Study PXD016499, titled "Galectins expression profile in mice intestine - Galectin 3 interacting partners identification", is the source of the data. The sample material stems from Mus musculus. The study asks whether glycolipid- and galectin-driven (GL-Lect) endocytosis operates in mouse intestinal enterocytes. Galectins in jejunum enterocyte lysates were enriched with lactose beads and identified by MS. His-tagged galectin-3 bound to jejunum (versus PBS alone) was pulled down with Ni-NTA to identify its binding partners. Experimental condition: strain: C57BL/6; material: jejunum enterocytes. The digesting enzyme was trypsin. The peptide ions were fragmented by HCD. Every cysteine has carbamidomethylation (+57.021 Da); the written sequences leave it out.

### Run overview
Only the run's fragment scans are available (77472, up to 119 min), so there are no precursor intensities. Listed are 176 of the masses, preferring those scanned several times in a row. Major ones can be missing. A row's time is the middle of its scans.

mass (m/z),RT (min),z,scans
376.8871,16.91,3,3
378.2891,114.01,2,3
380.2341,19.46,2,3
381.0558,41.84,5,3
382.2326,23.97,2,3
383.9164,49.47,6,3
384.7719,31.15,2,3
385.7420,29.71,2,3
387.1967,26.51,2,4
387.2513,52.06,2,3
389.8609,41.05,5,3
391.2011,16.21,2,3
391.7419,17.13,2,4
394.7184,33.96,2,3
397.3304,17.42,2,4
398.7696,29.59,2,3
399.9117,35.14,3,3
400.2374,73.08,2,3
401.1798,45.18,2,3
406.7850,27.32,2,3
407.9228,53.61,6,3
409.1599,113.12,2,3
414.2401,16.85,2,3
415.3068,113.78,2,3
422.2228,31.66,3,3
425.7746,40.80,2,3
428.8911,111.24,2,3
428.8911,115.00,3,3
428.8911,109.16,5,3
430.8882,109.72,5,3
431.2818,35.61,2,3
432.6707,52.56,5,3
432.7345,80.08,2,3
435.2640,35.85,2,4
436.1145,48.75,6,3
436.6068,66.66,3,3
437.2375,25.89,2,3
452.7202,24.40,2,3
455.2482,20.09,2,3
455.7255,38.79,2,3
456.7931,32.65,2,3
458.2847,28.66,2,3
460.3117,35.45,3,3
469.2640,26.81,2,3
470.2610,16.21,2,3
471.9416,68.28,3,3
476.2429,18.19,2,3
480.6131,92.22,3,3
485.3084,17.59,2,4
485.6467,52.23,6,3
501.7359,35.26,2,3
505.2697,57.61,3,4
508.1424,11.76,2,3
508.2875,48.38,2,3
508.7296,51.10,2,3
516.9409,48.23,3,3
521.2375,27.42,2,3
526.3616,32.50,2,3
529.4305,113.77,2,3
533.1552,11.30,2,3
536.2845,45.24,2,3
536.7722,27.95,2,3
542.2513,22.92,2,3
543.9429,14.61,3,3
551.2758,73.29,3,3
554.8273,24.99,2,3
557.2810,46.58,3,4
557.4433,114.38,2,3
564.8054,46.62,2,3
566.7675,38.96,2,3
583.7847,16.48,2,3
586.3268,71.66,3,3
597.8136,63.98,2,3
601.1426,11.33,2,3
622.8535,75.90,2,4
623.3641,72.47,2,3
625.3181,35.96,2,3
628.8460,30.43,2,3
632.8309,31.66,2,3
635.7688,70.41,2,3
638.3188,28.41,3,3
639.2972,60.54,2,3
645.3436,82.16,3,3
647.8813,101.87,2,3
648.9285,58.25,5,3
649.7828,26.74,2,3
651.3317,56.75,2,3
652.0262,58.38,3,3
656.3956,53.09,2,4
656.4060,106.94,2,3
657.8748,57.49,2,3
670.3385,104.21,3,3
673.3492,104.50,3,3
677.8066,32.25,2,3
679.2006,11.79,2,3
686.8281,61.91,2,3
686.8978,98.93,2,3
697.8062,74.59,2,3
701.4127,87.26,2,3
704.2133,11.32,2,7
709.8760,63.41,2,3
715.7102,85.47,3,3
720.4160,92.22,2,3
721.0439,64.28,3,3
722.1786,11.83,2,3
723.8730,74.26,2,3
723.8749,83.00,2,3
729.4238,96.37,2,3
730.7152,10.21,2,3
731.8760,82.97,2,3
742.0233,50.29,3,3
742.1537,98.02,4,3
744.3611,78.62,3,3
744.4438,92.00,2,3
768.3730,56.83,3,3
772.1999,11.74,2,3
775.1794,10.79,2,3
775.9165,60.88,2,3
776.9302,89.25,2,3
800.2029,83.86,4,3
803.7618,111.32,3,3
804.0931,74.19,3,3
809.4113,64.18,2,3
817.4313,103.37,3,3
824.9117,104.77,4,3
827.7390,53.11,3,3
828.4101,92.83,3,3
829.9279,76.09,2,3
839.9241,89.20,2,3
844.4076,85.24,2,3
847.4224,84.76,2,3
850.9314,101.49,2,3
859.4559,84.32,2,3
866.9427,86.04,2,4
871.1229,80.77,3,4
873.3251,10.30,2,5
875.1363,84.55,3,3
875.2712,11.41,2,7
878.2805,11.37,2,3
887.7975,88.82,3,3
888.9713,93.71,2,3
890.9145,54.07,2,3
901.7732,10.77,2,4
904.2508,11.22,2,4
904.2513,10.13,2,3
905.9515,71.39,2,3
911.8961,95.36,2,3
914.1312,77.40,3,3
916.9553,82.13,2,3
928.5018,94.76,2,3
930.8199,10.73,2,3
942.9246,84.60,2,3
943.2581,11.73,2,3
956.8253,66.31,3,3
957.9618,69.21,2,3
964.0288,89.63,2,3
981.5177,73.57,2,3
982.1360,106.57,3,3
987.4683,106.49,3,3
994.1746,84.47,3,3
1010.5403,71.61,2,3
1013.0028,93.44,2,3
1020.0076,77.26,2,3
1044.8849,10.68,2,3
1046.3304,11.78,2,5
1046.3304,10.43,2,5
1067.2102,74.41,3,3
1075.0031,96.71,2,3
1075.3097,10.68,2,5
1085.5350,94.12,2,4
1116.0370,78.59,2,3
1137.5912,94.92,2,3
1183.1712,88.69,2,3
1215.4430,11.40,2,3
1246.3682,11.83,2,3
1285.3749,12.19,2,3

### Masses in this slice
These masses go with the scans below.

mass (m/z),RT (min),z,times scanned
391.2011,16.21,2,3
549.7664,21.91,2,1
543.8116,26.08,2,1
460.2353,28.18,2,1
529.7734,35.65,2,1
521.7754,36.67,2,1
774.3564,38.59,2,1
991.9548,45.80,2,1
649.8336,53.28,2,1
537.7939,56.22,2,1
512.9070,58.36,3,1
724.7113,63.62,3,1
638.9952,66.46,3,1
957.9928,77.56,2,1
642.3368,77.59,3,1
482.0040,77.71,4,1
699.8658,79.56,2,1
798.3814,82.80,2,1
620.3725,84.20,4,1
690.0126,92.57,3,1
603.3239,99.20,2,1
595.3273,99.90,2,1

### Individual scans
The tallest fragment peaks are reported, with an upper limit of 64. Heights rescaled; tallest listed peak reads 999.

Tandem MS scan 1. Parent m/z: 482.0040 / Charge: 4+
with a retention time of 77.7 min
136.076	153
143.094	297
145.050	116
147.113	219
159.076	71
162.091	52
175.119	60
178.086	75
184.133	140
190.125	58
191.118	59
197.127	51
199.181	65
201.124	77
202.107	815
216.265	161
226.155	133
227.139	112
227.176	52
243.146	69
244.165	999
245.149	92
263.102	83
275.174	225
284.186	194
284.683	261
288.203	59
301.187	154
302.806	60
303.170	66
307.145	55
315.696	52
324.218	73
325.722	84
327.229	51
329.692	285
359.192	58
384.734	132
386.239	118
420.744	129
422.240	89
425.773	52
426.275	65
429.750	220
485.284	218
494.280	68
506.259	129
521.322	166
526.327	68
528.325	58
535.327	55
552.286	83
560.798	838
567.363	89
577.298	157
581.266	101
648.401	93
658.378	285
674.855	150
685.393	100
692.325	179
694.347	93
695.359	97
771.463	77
Top candidate: (+26)-QRPIHLSFDIDAFDPK (high, 85%) / something unlisted (very low, 15%)
Matched peaks: 147.11: y1 | 201.12: internal-LS | 226.16: y2-H2O | 227.14: y2-NH3 | 244.17: y2 | 263.10: internal-FD | 329.69: b5++ | 359.19: y3 | 420.74: b7-H2O++ | 429.75: b7++ | 494.28: b8-H2O++ | 506.26: y4 | 521.32: b4 | 552.29: b9-NH3++ | 560.80: b9++ | 577.30: y5 | 658.38: b5 | 674.86: b11++ | 692.33: y6 | 771.46: b6

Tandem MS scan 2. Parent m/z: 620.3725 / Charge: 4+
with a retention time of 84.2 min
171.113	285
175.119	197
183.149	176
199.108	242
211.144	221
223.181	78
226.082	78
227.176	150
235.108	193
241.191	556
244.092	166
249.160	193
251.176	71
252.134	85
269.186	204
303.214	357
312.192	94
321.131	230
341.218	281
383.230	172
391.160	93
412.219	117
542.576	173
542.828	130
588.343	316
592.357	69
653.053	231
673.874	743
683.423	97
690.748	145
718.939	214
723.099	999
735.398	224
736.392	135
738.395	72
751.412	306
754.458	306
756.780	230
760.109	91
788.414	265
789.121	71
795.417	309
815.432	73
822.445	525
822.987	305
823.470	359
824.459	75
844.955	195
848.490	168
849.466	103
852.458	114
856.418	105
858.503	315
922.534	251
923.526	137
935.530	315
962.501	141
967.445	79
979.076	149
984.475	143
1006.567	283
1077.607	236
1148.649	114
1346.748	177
Top candidate: IPTPLLQAHAAAQALLRPLVAGTR (very high, 99%)
Matched peaks: 175.12: y1 | 183.15: a2 | 211.14: b2 | 312.19: b3 | 341.22: internal-LVAG | 542.58: y21++++ | 542.83: y21++++ isotope | 653.05: y19+++ | 683.42: y13++ | 690.75: y20+++ | 718.94: y14++ | 723.10: y21+++ | 754.46: y15++ | 756.78: y22+++ | 822.99: y16++ | 858.50: y17++ | 922.53: y18++ | 979.08: y19++

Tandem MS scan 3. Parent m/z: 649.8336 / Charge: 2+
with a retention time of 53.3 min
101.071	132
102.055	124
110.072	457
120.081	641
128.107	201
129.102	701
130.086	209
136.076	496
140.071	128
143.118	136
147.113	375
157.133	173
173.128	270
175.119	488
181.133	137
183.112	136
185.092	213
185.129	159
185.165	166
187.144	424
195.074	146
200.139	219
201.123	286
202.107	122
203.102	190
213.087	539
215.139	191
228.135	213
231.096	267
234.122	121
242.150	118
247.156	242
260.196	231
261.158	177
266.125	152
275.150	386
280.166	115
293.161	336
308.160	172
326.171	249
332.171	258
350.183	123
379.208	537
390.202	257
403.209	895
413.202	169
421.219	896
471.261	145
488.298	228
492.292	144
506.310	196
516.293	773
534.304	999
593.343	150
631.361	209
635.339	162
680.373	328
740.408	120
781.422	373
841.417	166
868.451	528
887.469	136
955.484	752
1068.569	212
Top candidate: ETLSSTSTLGFR (very high, 99%)
Matched peaks: 102.06: a1 | 120.08: Imm-F | 175.12: y1 | 203.10: a2 | 213.09: b2-H2O | 231.10: b2 | 326.17: b3-H2O | 379.21: y3 | 413.20: b4-H2O | 492.29: y4 | 593.34: y5 | 680.37: y6 | 781.42: y7 | 868.45: y8 | 955.48: y9 | 1068.57: y10

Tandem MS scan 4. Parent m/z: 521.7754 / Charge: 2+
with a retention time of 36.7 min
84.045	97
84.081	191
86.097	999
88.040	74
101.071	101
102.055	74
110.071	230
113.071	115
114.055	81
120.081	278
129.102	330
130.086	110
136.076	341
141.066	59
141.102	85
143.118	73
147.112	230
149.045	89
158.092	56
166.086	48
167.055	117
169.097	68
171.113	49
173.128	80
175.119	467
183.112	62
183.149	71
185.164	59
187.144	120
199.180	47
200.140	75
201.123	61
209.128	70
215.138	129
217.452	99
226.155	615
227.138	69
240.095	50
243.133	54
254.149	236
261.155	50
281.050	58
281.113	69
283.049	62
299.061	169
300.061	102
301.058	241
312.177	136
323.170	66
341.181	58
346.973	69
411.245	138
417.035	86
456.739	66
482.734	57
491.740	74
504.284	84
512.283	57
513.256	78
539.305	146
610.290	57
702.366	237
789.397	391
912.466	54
Top candidate: (+26)-NLSYQVHR (high, 85%) / something unlisted (very low, 15%)
Matched peaks: 84.05: Imm-Q-NH3 | 86.10: Imm-L/I | 101.07: Imm-Q | 110.07: Imm-H | 113.07: a1 | 136.08: Imm-Y | 141.07: b1 | 158.09: y1-NH3 | 173.13: internal-LS-CO | 175.12: y1 | 183.11: internal-LS-H2O | 201.12: internal-LS | 226.16: a2 | 254.15: b2 | 312.18: y2 | 323.17: b3-H2O | 341.18: b3 | 411.25: y3 | 513.26: precursor-NH3++ | 539.31: y4 | 702.37: y5 | 789.40: y6

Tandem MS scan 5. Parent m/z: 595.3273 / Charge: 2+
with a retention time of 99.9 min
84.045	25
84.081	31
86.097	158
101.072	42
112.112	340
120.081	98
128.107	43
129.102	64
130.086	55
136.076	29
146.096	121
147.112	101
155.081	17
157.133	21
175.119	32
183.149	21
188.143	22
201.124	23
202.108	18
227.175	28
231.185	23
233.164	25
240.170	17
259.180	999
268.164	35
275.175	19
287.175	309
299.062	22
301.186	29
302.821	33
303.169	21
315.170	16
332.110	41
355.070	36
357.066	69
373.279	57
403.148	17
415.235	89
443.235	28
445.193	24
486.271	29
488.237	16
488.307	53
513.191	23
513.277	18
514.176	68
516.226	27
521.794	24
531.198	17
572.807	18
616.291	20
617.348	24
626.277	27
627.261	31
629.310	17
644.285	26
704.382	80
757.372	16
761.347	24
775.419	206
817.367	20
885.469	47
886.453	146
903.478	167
Top candidate: (+26)-FLQASEDLLK (low, 60%) / something unlisted (low, 40%)
Matched peaks: 84.05: Imm-E-H2O | 84.08: Imm-K-NH3 | 86.10: Imm-L/I | 101.07: Imm-Q | 120.08: Imm-F | 129.10: y1-H2O | 130.09: y1-NH3 | 146.10: a1 | 147.11: y1 | 227.18: internal-LL | 259.18: a2 | 287.18: b2 | 332.11: internal-SED | 373.28: y3 | 403.15: internal-ASED | 415.24: b3 | 443.24: y8-H2O++ | 445.19: internal-SEDL | 486.27: b4 | 488.31: y4 | 617.35: y5 | 704.38: y6 | 775.42: y7 | 817.37: b7 | 885.47: y8-H2O | 886.45: y8-NH3 | 903.48: y8

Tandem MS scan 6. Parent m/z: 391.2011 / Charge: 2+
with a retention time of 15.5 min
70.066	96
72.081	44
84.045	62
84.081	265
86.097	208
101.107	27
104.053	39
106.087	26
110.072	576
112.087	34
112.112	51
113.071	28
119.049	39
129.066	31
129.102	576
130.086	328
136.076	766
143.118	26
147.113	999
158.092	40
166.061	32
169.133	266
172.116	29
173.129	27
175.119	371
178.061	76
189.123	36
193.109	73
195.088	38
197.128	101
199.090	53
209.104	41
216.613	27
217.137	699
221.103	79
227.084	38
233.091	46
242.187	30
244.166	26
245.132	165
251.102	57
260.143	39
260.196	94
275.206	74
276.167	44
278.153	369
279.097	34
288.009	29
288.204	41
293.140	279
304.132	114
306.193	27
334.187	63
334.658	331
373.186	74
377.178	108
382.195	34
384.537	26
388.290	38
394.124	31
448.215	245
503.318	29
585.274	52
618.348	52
Top candidate: (+26)-LGHASDR (low, 45%) / something unlisted (low, 55%)
Matched peaks: 86.10: Imm-L/I | 110.07: Imm-H | 112.09: Imm-R-NH3 | 112.11: a1 | 158.09: y1-NH3 | 169.13: a2 | 175.12: y1 | 197.13: b2 | 293.14: y5++ | 306.19: a3 | 334.19: b3 | 377.18: y3 | 382.20: precursor-H2O++ | 448.22: y4 | 585.27: y5

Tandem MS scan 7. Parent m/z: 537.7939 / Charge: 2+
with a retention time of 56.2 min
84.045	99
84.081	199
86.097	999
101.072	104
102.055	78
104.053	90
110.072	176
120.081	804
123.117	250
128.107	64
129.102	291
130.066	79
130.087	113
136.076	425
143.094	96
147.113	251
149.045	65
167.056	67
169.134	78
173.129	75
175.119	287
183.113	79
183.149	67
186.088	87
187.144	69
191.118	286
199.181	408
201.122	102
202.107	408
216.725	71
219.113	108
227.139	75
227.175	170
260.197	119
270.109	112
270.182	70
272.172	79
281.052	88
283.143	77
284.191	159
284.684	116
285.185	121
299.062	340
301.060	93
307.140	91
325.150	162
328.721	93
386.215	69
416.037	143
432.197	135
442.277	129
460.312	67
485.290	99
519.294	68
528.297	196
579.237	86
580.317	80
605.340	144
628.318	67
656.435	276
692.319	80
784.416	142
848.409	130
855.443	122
Top candidate: LLGVLM(ox)PCR (very high, 99%)
Matched peaks: 86.10: Imm-L/I | 104.05: Imm-M | 175.12: y1 | 199.18: a2 | 227.18: b2 | 270.18: internal-LGV | 432.20: y3 | 579.24: y4 | 628.32: y5-CH4SO | 692.32: y5 | 784.42: y7-CH4SO | 848.41: y7

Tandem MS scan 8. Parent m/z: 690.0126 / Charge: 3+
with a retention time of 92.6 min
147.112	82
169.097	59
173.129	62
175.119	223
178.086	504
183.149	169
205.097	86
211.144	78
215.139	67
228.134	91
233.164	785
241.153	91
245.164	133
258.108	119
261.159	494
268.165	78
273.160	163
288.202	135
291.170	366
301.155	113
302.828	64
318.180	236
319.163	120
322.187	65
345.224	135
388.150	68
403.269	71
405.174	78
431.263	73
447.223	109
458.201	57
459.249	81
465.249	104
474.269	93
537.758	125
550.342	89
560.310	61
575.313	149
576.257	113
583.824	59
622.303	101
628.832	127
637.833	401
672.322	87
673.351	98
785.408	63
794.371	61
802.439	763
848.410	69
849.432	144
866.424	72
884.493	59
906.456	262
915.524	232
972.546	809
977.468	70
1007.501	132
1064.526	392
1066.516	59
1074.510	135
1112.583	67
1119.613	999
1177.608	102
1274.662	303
Top candidate: (ac)-YLQEFAPLGTGGGLYHFR (high, 85%) / something unlisted (very low, 15%)
Matched peaks: 175.12: y1 | 178.09: a1 | 228.13: internal-GGL | 268.17: internal-PLG | 291.17: a2 | 301.16: b2-H2O | 319.16: b2 | 322.19: y2 | 405.17: internal-QEF | 447.22: b3 | 459.25: y3 | 622.30: y4 | 628.83: y12-H2O++ | 637.83: y12++ | 673.35: y13++ | 794.37: b6 | 849.43: y7 | 866.42: y16-H2O++ | 906.46: y8 | 1007.50: y9 | 1064.53: y10 | 1177.61: y11 | 1274.66: y12

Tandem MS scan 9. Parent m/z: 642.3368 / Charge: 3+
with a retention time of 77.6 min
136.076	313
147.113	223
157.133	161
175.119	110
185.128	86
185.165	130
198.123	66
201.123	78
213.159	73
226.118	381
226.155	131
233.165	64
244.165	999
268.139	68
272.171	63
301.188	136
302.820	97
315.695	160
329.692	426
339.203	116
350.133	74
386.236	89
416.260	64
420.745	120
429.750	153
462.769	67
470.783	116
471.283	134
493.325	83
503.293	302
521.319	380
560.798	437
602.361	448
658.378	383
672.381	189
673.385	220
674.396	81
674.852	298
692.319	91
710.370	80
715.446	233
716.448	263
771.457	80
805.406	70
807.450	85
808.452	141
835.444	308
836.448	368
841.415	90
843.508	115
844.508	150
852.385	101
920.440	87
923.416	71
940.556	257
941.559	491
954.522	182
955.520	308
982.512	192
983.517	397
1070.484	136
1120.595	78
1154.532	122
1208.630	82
Same neutral mass as scan 1, at another charge and at about the same time. The peaks in common include scan 1's b5++, b6, b7++, b9++, b11++, y1, y2 and y6.
Top candidate: (+26)-QRPIHLSFDIDAFDPK (moderate, 75%) / something unlisted (very low, 25%)
Matched peaks: 147.11: y1 | 226.16: y2-H2O | 244.17: y2 | 329.69: b5++ | 350.13: internal-SFD | 386.24: b6++ | 420.75: b7-H2O++ | 429.75: b7++ | 493.33: a4 | 521.32: b4 | 560.80: b9++ | 658.38: b5 | 674.85: b11++ | 692.32: y6 | 710.37: b12++ | 771.46: b6 | 805.41: y7 | 841.42: b14++ | 920.44: y8 | 1120.60: b9 | 1154.53: y10

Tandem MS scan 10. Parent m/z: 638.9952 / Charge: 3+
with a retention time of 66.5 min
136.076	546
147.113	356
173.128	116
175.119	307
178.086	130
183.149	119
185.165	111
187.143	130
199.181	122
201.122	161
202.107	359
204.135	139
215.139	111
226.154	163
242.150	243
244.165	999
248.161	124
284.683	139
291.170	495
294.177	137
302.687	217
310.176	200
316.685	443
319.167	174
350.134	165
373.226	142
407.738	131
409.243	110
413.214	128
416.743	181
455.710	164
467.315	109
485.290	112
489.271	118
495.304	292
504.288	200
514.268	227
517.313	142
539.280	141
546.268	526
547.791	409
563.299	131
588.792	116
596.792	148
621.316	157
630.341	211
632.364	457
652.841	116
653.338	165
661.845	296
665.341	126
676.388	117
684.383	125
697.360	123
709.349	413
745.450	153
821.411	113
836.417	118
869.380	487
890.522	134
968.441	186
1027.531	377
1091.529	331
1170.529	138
Top candidate: unknown

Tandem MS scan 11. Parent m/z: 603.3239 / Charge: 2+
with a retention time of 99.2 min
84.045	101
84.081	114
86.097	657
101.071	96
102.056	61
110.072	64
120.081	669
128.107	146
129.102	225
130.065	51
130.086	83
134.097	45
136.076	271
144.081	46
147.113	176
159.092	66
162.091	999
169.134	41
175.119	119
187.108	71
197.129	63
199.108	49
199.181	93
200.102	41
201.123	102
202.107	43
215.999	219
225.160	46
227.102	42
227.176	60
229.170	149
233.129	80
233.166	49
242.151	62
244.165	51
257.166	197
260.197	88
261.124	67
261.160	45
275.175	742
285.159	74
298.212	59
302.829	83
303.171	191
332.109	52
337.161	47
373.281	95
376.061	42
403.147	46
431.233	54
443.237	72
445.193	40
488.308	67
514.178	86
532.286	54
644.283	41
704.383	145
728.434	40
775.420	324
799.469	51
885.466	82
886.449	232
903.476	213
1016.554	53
Top candidate: (ac)-FLQASEDLLK (moderate, 80%) / something unlisted (very low, 20%)
Matched peaks: 84.05: Imm-E-H2O | 84.08: Imm-K-NH3 | 86.10: Imm-L/I | 101.07: Imm-Q | 102.06: Imm-E | 120.08: Imm-F | 129.10: y1-H2O | 130.09: y1-NH3 | 147.11: y1 | 162.09: a1 | 199.18: internal-LL-CO | 200.10: internal-QA | 227.18: internal-LL | 242.15: internal-LQ | 260.20: y2 | 275.18: a2 | 285.16: b2-H2O | 303.17: b2 | 332.11: internal-SED | 373.28: y3 | 403.15: internal-ASED | 431.23: b3 | 443.24: y8-H2O++ | 445.19: internal-SEDL | 488.31: y4 | 704.38: y6 | 775.42: y7 | 885.47: y8-H2O | 886.45: y8-NH3 | 903.48: y8 | 1016.55: y9

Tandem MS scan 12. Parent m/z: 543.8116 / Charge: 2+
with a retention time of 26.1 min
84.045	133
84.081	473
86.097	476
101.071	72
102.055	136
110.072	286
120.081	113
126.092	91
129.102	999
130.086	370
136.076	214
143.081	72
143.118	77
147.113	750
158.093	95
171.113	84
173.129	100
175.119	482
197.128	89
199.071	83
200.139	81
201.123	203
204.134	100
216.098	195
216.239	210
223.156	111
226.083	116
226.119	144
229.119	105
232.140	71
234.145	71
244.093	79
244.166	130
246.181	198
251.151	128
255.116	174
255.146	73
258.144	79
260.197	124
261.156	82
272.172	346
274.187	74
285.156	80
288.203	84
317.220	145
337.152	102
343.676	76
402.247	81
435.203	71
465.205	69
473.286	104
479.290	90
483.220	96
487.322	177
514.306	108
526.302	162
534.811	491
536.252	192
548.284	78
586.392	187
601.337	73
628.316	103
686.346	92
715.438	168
Top candidate: ENKEVGLAVK (very high, 99%)
Matched peaks: 84.05: Imm-E-H2O | 84.08: Imm-K-NH3 | 86.10: Imm-L/I | 102.06: a1 | 129.10: y1-H2O | 130.09: y1-NH3 | 147.11: y1 | 216.10: a2 | 226.08: b2-H2O | 244.09: b2 | 244.17: y5++ | 246.18: y2 | 317.22: y3 | 479.29: y9++ | 483.22: b4-H2O | 487.32: y5 | 534.81: precursor-H2O++ | 586.39: y6 | 715.44: y7

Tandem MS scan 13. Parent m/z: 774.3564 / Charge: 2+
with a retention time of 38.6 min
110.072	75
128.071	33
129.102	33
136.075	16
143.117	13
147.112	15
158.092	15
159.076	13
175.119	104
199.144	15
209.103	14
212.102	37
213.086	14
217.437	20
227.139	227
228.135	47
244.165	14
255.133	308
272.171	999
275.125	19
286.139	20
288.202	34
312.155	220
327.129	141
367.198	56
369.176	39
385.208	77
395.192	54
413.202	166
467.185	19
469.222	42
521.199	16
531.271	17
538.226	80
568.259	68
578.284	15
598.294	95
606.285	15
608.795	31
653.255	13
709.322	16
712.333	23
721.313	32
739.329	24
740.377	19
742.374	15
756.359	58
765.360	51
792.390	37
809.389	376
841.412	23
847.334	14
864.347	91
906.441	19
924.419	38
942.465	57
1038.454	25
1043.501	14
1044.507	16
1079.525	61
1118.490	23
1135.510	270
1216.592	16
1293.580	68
Top candidate: (+26)-VEGTPNDPNPNDPR (high, 85%) / something unlisted (very low, 15%)
Matched peaks: 158.09: y1-NH3 | 159.08: internal-GT | 175.12: y1 | 212.10: internal-PN | 213.09: internal-DP | 227.14: a2 | 255.13: b2 | 272.17: y2 | 312.16: b3 | 327.13: internal-PND | 385.21: a4 | 395.19: b4-H2O | 413.20: b4 | 538.23: internal-PNDPN | 568.26: y10++ | 598.29: y5 | 606.29: b6-H2O | 712.33: y6 | 721.31: b7-H2O | 739.33: b7 | 809.39: y7 | 924.42: y8 | 1038.45: y9 | 1118.49: y10-NH3 | 1135.51: y10 | 1293.58: y12

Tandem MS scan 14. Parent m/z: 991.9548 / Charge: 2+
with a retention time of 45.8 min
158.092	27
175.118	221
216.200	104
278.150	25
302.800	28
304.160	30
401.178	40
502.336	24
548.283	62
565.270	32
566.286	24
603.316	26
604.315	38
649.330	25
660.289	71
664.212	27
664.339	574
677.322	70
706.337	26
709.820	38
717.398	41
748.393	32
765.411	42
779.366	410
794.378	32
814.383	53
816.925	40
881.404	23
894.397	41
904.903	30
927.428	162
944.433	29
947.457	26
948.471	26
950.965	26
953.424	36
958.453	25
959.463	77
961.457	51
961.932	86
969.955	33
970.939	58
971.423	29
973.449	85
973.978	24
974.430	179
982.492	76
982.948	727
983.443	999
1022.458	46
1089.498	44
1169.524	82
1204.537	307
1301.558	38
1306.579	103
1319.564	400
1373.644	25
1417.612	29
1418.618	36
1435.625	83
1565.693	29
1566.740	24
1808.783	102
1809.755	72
Top candidate: EVYREHFQDDVFNER (very high, 99%)
Matched peaks: 158.09: y1-NH3 | 175.12: y1 | 304.16: y2 | 401.18: y3-NH3 | 548.28: b4 | 565.27: y4 | 649.33: a5 | 660.29: b10++ | 664.34: y5 | 677.32: b5 | 709.82: b11++ | 779.37: y6 | 814.38: b6 | 894.40: y7 | 904.90: b14++ | 927.43: y14++ | 944.43: b7-NH3 | 961.46: b7 | 982.95: precursor-H2O++ | 983.44: precursor-NH3++ | 1022.46: y8 | 1089.50: b8 | 1169.52: y9 | 1204.54: b9 | 1301.56: b10-H2O | 1306.58: y10 | 1319.56: b10 | 1417.61: y11-H2O | 1418.62: b11 | 1435.63: y11 | 1565.69: b12 | 1808.78: b14

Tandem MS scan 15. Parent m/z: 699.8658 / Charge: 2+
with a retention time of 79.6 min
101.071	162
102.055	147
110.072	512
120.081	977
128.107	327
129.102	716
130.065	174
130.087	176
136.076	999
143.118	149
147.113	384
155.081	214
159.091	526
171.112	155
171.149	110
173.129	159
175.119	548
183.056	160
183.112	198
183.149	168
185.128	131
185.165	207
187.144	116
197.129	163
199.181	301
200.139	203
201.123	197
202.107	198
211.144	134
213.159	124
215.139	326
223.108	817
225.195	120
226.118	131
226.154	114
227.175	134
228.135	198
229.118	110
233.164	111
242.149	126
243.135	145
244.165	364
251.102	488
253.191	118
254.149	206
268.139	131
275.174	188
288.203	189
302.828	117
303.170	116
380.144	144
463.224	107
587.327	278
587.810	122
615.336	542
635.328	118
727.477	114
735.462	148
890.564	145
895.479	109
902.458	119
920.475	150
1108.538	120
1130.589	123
Top candidate: not identified

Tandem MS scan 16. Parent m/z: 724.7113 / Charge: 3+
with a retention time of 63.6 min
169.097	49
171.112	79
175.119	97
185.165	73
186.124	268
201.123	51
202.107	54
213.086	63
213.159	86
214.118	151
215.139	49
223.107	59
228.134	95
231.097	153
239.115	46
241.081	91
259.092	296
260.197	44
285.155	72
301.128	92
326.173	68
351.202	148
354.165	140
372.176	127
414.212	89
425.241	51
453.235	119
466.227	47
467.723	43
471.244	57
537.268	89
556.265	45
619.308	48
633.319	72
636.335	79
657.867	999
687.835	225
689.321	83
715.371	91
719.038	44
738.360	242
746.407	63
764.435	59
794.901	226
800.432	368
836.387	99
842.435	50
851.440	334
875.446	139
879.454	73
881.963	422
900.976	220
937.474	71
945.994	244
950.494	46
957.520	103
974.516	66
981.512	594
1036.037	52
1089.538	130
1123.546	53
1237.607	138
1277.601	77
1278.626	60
Top candidate: EEIVLLTHGDSVDKVADGFK (very high, 99%)
Matched peaks: 231.10: a2 | 241.08: b2-H2O | 259.09: b2 | 351.20: y3 | 354.17: b3-H2O | 372.18: b3 | 453.24: b4-H2O | 466.23: y4 | 471.24: b4 | 537.27: y5 | 619.31: y12++ | 636.34: y6 | 687.84: y13++ | 719.04: precursor-NH3+++ | 738.36: y14++ | 764.44: y7 | 794.90: y15++ | 842.44: y16-H2O++ | 851.44: y16++ | 879.45: y8 | 900.98: y17++ | 957.52: y18++ | 1237.61: y12

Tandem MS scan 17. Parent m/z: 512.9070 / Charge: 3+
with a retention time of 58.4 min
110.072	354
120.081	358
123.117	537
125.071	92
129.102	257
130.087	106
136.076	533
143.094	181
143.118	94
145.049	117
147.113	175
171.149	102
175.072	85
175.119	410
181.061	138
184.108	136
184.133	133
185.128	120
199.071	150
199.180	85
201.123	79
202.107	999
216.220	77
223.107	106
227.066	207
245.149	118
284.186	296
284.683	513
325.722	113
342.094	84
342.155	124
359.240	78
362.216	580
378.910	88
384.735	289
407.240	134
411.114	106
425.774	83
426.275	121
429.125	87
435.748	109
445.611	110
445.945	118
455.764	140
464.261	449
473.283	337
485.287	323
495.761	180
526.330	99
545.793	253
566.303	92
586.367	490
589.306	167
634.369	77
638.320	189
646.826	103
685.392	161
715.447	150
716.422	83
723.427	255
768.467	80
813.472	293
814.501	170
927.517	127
Top candidate: EDDSYGFHLNAIR (very high, 99%)
Matched peaks: 110.07: Imm-H | 120.08: Imm-F | 136.08: Imm-Y | 175.12: y1 | 227.07: b2-H2O | 342.09: b3-H2O | 342.16: internal-GFH | 359.24: y3 | 362.22: y6++ | 429.13: b4-H2O | 435.75: y7++ | 464.26: y8++ | 473.28: y4 | 545.79: y9++ | 586.37: y5 | 589.31: y10++ | 646.83: y11++ | 723.43: y6 | 927.52: y8

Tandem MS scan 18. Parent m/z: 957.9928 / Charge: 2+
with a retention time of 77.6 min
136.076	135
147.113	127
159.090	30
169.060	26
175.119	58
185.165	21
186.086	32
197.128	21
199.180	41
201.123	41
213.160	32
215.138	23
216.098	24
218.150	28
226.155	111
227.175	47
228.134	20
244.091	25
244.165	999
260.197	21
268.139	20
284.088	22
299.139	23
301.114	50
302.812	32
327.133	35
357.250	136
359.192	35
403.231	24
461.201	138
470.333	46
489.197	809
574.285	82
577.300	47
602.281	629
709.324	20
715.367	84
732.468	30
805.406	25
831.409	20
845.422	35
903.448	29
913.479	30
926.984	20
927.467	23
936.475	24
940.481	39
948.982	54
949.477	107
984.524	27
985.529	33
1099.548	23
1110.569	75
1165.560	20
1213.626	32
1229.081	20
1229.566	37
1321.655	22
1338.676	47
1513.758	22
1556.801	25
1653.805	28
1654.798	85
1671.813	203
Top candidate: QRPIH(ox)LSFDIDAFDPK (very low, 30%) / QRP(ox)IHLSFDIDAFDPK (very low, 5%) / something unlisted (moderate, 65%)
The peaks do not settle the modification site.
Matched peaks (top candidate): 147.11: y1 | 226.16: y2-H2O | 244.17: y2 | 268.14: b2-NH3 | 359.19: y3 | 577.30: y5 | 805.41: y7 | 948.98: precursor-H2O++ | 949.48: precursor-NH3++ | 1110.57: b9 | 1321.66: b11-NH3 | 1338.68: b11 | 1653.81: b14-H2O | 1654.80: b14-NH3 | 1671.81: b14

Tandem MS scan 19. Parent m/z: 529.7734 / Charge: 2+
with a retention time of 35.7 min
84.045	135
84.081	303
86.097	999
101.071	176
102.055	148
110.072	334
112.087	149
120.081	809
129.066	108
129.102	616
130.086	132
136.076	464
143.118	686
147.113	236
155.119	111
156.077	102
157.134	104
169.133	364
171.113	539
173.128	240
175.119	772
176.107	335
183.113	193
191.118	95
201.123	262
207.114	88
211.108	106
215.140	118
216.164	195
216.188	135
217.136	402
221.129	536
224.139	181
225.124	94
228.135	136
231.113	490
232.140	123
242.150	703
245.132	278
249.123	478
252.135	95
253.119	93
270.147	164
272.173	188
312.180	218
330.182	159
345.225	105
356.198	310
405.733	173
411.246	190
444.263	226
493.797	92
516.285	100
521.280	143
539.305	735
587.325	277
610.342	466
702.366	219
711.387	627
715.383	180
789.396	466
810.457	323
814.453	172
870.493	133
Top candidate: (ac)-NLSYQVHR (low, 50%) / something unlisted (low, 50%)
Matched peaks: 84.05: Imm-Q-NH3 | 86.10: Imm-L/I | 101.07: Imm-Q | 110.07: Imm-H | 112.09: Imm-R-NH3 | 129.07: a1 | 136.08: Imm-Y | 175.12: y1 | 242.15: a2 | 252.14: b2-H2O | 253.12: b2-NH3 | 270.15: b2 | 312.18: y2 | 411.25: y3 | 539.31: y4 | 702.37: y5 | 789.40: y6

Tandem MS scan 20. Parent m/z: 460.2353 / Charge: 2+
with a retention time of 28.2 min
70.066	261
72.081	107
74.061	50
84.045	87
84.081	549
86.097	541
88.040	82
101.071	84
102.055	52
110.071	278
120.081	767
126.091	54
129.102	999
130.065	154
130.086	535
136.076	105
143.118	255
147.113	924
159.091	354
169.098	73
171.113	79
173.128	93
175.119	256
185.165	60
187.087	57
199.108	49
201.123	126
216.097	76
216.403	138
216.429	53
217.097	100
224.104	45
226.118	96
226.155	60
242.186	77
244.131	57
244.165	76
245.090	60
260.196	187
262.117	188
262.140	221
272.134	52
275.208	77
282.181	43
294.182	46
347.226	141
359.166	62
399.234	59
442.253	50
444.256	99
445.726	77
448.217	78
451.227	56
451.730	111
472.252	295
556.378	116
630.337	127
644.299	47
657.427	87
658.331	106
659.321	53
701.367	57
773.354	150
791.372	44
Top candidate: RDSLWDK (high, 90%)
Matched peaks: 84.08: Imm-K-NH3 | 86.10: Imm-L/I | 88.04: Imm-D | 129.10: y1-H2O | 130.09: y1-NH3 | 147.11: y1 | 159.09: Imm-W | 244.13: y2-H2O | 262.14: y2 | 272.13: b2 | 359.17: b3 | 444.26: a4 | 448.22: y3 | 451.23: precursor-H2O++ | 472.25: b4 | 630.34: a5 | 658.33: b5 | 773.35: b6

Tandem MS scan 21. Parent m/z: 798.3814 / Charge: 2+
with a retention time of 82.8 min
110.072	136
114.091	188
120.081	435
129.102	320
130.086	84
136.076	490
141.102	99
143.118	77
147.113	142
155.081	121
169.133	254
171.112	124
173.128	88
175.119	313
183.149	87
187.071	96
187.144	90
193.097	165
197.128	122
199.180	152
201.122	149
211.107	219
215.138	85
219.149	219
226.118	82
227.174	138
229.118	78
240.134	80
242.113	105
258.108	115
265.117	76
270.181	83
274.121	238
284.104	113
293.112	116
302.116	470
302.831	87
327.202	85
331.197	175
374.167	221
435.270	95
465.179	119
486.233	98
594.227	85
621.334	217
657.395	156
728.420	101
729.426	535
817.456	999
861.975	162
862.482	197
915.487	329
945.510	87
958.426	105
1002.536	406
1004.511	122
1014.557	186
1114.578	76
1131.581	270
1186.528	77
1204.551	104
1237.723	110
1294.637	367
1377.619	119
Top candidate: (ac)-VCYEGQPVGEFIR (high, 85%) / something unlisted (very low, 15%)
Matched peaks: 114.09: a1 | 120.08: Imm-F | 136.08: Imm-Y | 169.13: internal-PV-CO | 175.12: y1 | 187.07: internal-EG | 197.13: internal-PV | 226.12: internal-QP | 265.12: internal-YE-CO | 274.12: a2 | 284.10: b2-H2O | 293.11: internal-YE | 302.12: b2 | 435.27: y3 | 465.18: b3 | 594.23: b4 | 621.33: y5 | 817.46: y7 | 945.51: y8 | 1002.54: y9 | 1131.58: y10 | 1294.64: y11

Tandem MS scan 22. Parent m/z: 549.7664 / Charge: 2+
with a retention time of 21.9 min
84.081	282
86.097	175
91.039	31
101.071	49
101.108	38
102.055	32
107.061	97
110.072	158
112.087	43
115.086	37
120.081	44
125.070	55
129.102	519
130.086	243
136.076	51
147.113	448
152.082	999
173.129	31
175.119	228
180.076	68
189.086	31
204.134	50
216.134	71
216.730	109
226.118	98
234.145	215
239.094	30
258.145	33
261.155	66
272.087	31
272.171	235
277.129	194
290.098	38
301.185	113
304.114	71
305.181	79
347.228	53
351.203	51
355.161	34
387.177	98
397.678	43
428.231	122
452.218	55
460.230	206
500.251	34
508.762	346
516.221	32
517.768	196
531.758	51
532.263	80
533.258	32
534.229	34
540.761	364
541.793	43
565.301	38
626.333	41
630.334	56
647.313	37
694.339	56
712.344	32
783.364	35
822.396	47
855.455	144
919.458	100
Top candidate: (ac)-HPQELM(ox)ASK (high, 90%)
Matched peaks: 84.08: Imm-K-NH3 | 86.10: Imm-L/I | 101.07: Imm-Q | 101.11: Imm-K | 102.06: Imm-E | 110.07: Imm-H | 129.10: y1-H2O | 130.09: y1-NH3 | 147.11: y1 | 152.08: a1 | 180.08: b1 | 216.13: y2-H2O | 226.12: internal-PQ | 234.15: y2 | 277.13: b2 | 305.18: y3 | 355.16: internal-PQE | 387.18: b3-H2O | 397.68: b6++ | 428.23: y8-CH4SO++ | 452.22: y4 | 460.23: y8++ | 516.22: b4-H2O | 517.77: precursor-CH4SO++ | 534.23: b4 | 540.76: precursor-H2O++ | 565.30: y5 | 647.31: b5 | 694.34: y6 | 822.40: y7 | 855.46: y8-CH4SO | 919.46: y8

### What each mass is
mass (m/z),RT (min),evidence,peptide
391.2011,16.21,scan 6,(+26)-LGHASDR (only a guess)
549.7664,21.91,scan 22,(ac)-HPQELM(ox)ASK
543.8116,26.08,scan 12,ENKEVGLAVK
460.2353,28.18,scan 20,RDSLWDK
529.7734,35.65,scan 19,(ac)-NLSYQVHR (only a guess)
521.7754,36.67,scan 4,(+26)-NLSYQVHR
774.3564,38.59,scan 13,(+26)-VEGTPNDPNPNDPR
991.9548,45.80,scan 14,EVYREHFQDDVFNER
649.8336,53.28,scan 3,ETLSSTSTLGFR
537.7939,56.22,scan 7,LLGVLM(ox)PCR
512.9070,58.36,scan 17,EDDSYGFHLNAIR
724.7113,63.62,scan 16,EEIVLLTHGDSVDKVADGFK
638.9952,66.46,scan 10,unassigned
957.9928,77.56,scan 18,QRPIH(ox)LSFDIDAFDPK (only a guess)
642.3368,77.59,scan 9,(+26)-QRPIHLSFDIDAFDPK (uncertain)
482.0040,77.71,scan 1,(+26)-QRPIHLSFDIDAFDPK
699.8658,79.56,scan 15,unassigned
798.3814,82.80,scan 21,(ac)-VCYEGQPVGEFIR
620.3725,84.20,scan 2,IPTPLLQAHAAAQALLRPLVAGTR
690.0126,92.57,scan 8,(ac)-YLQEFAPLGTGGGLYHFR
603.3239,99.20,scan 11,(ac)-FLQASEDLLK (uncertain)
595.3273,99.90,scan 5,(+26)-FLQASEDLLK (uncertain)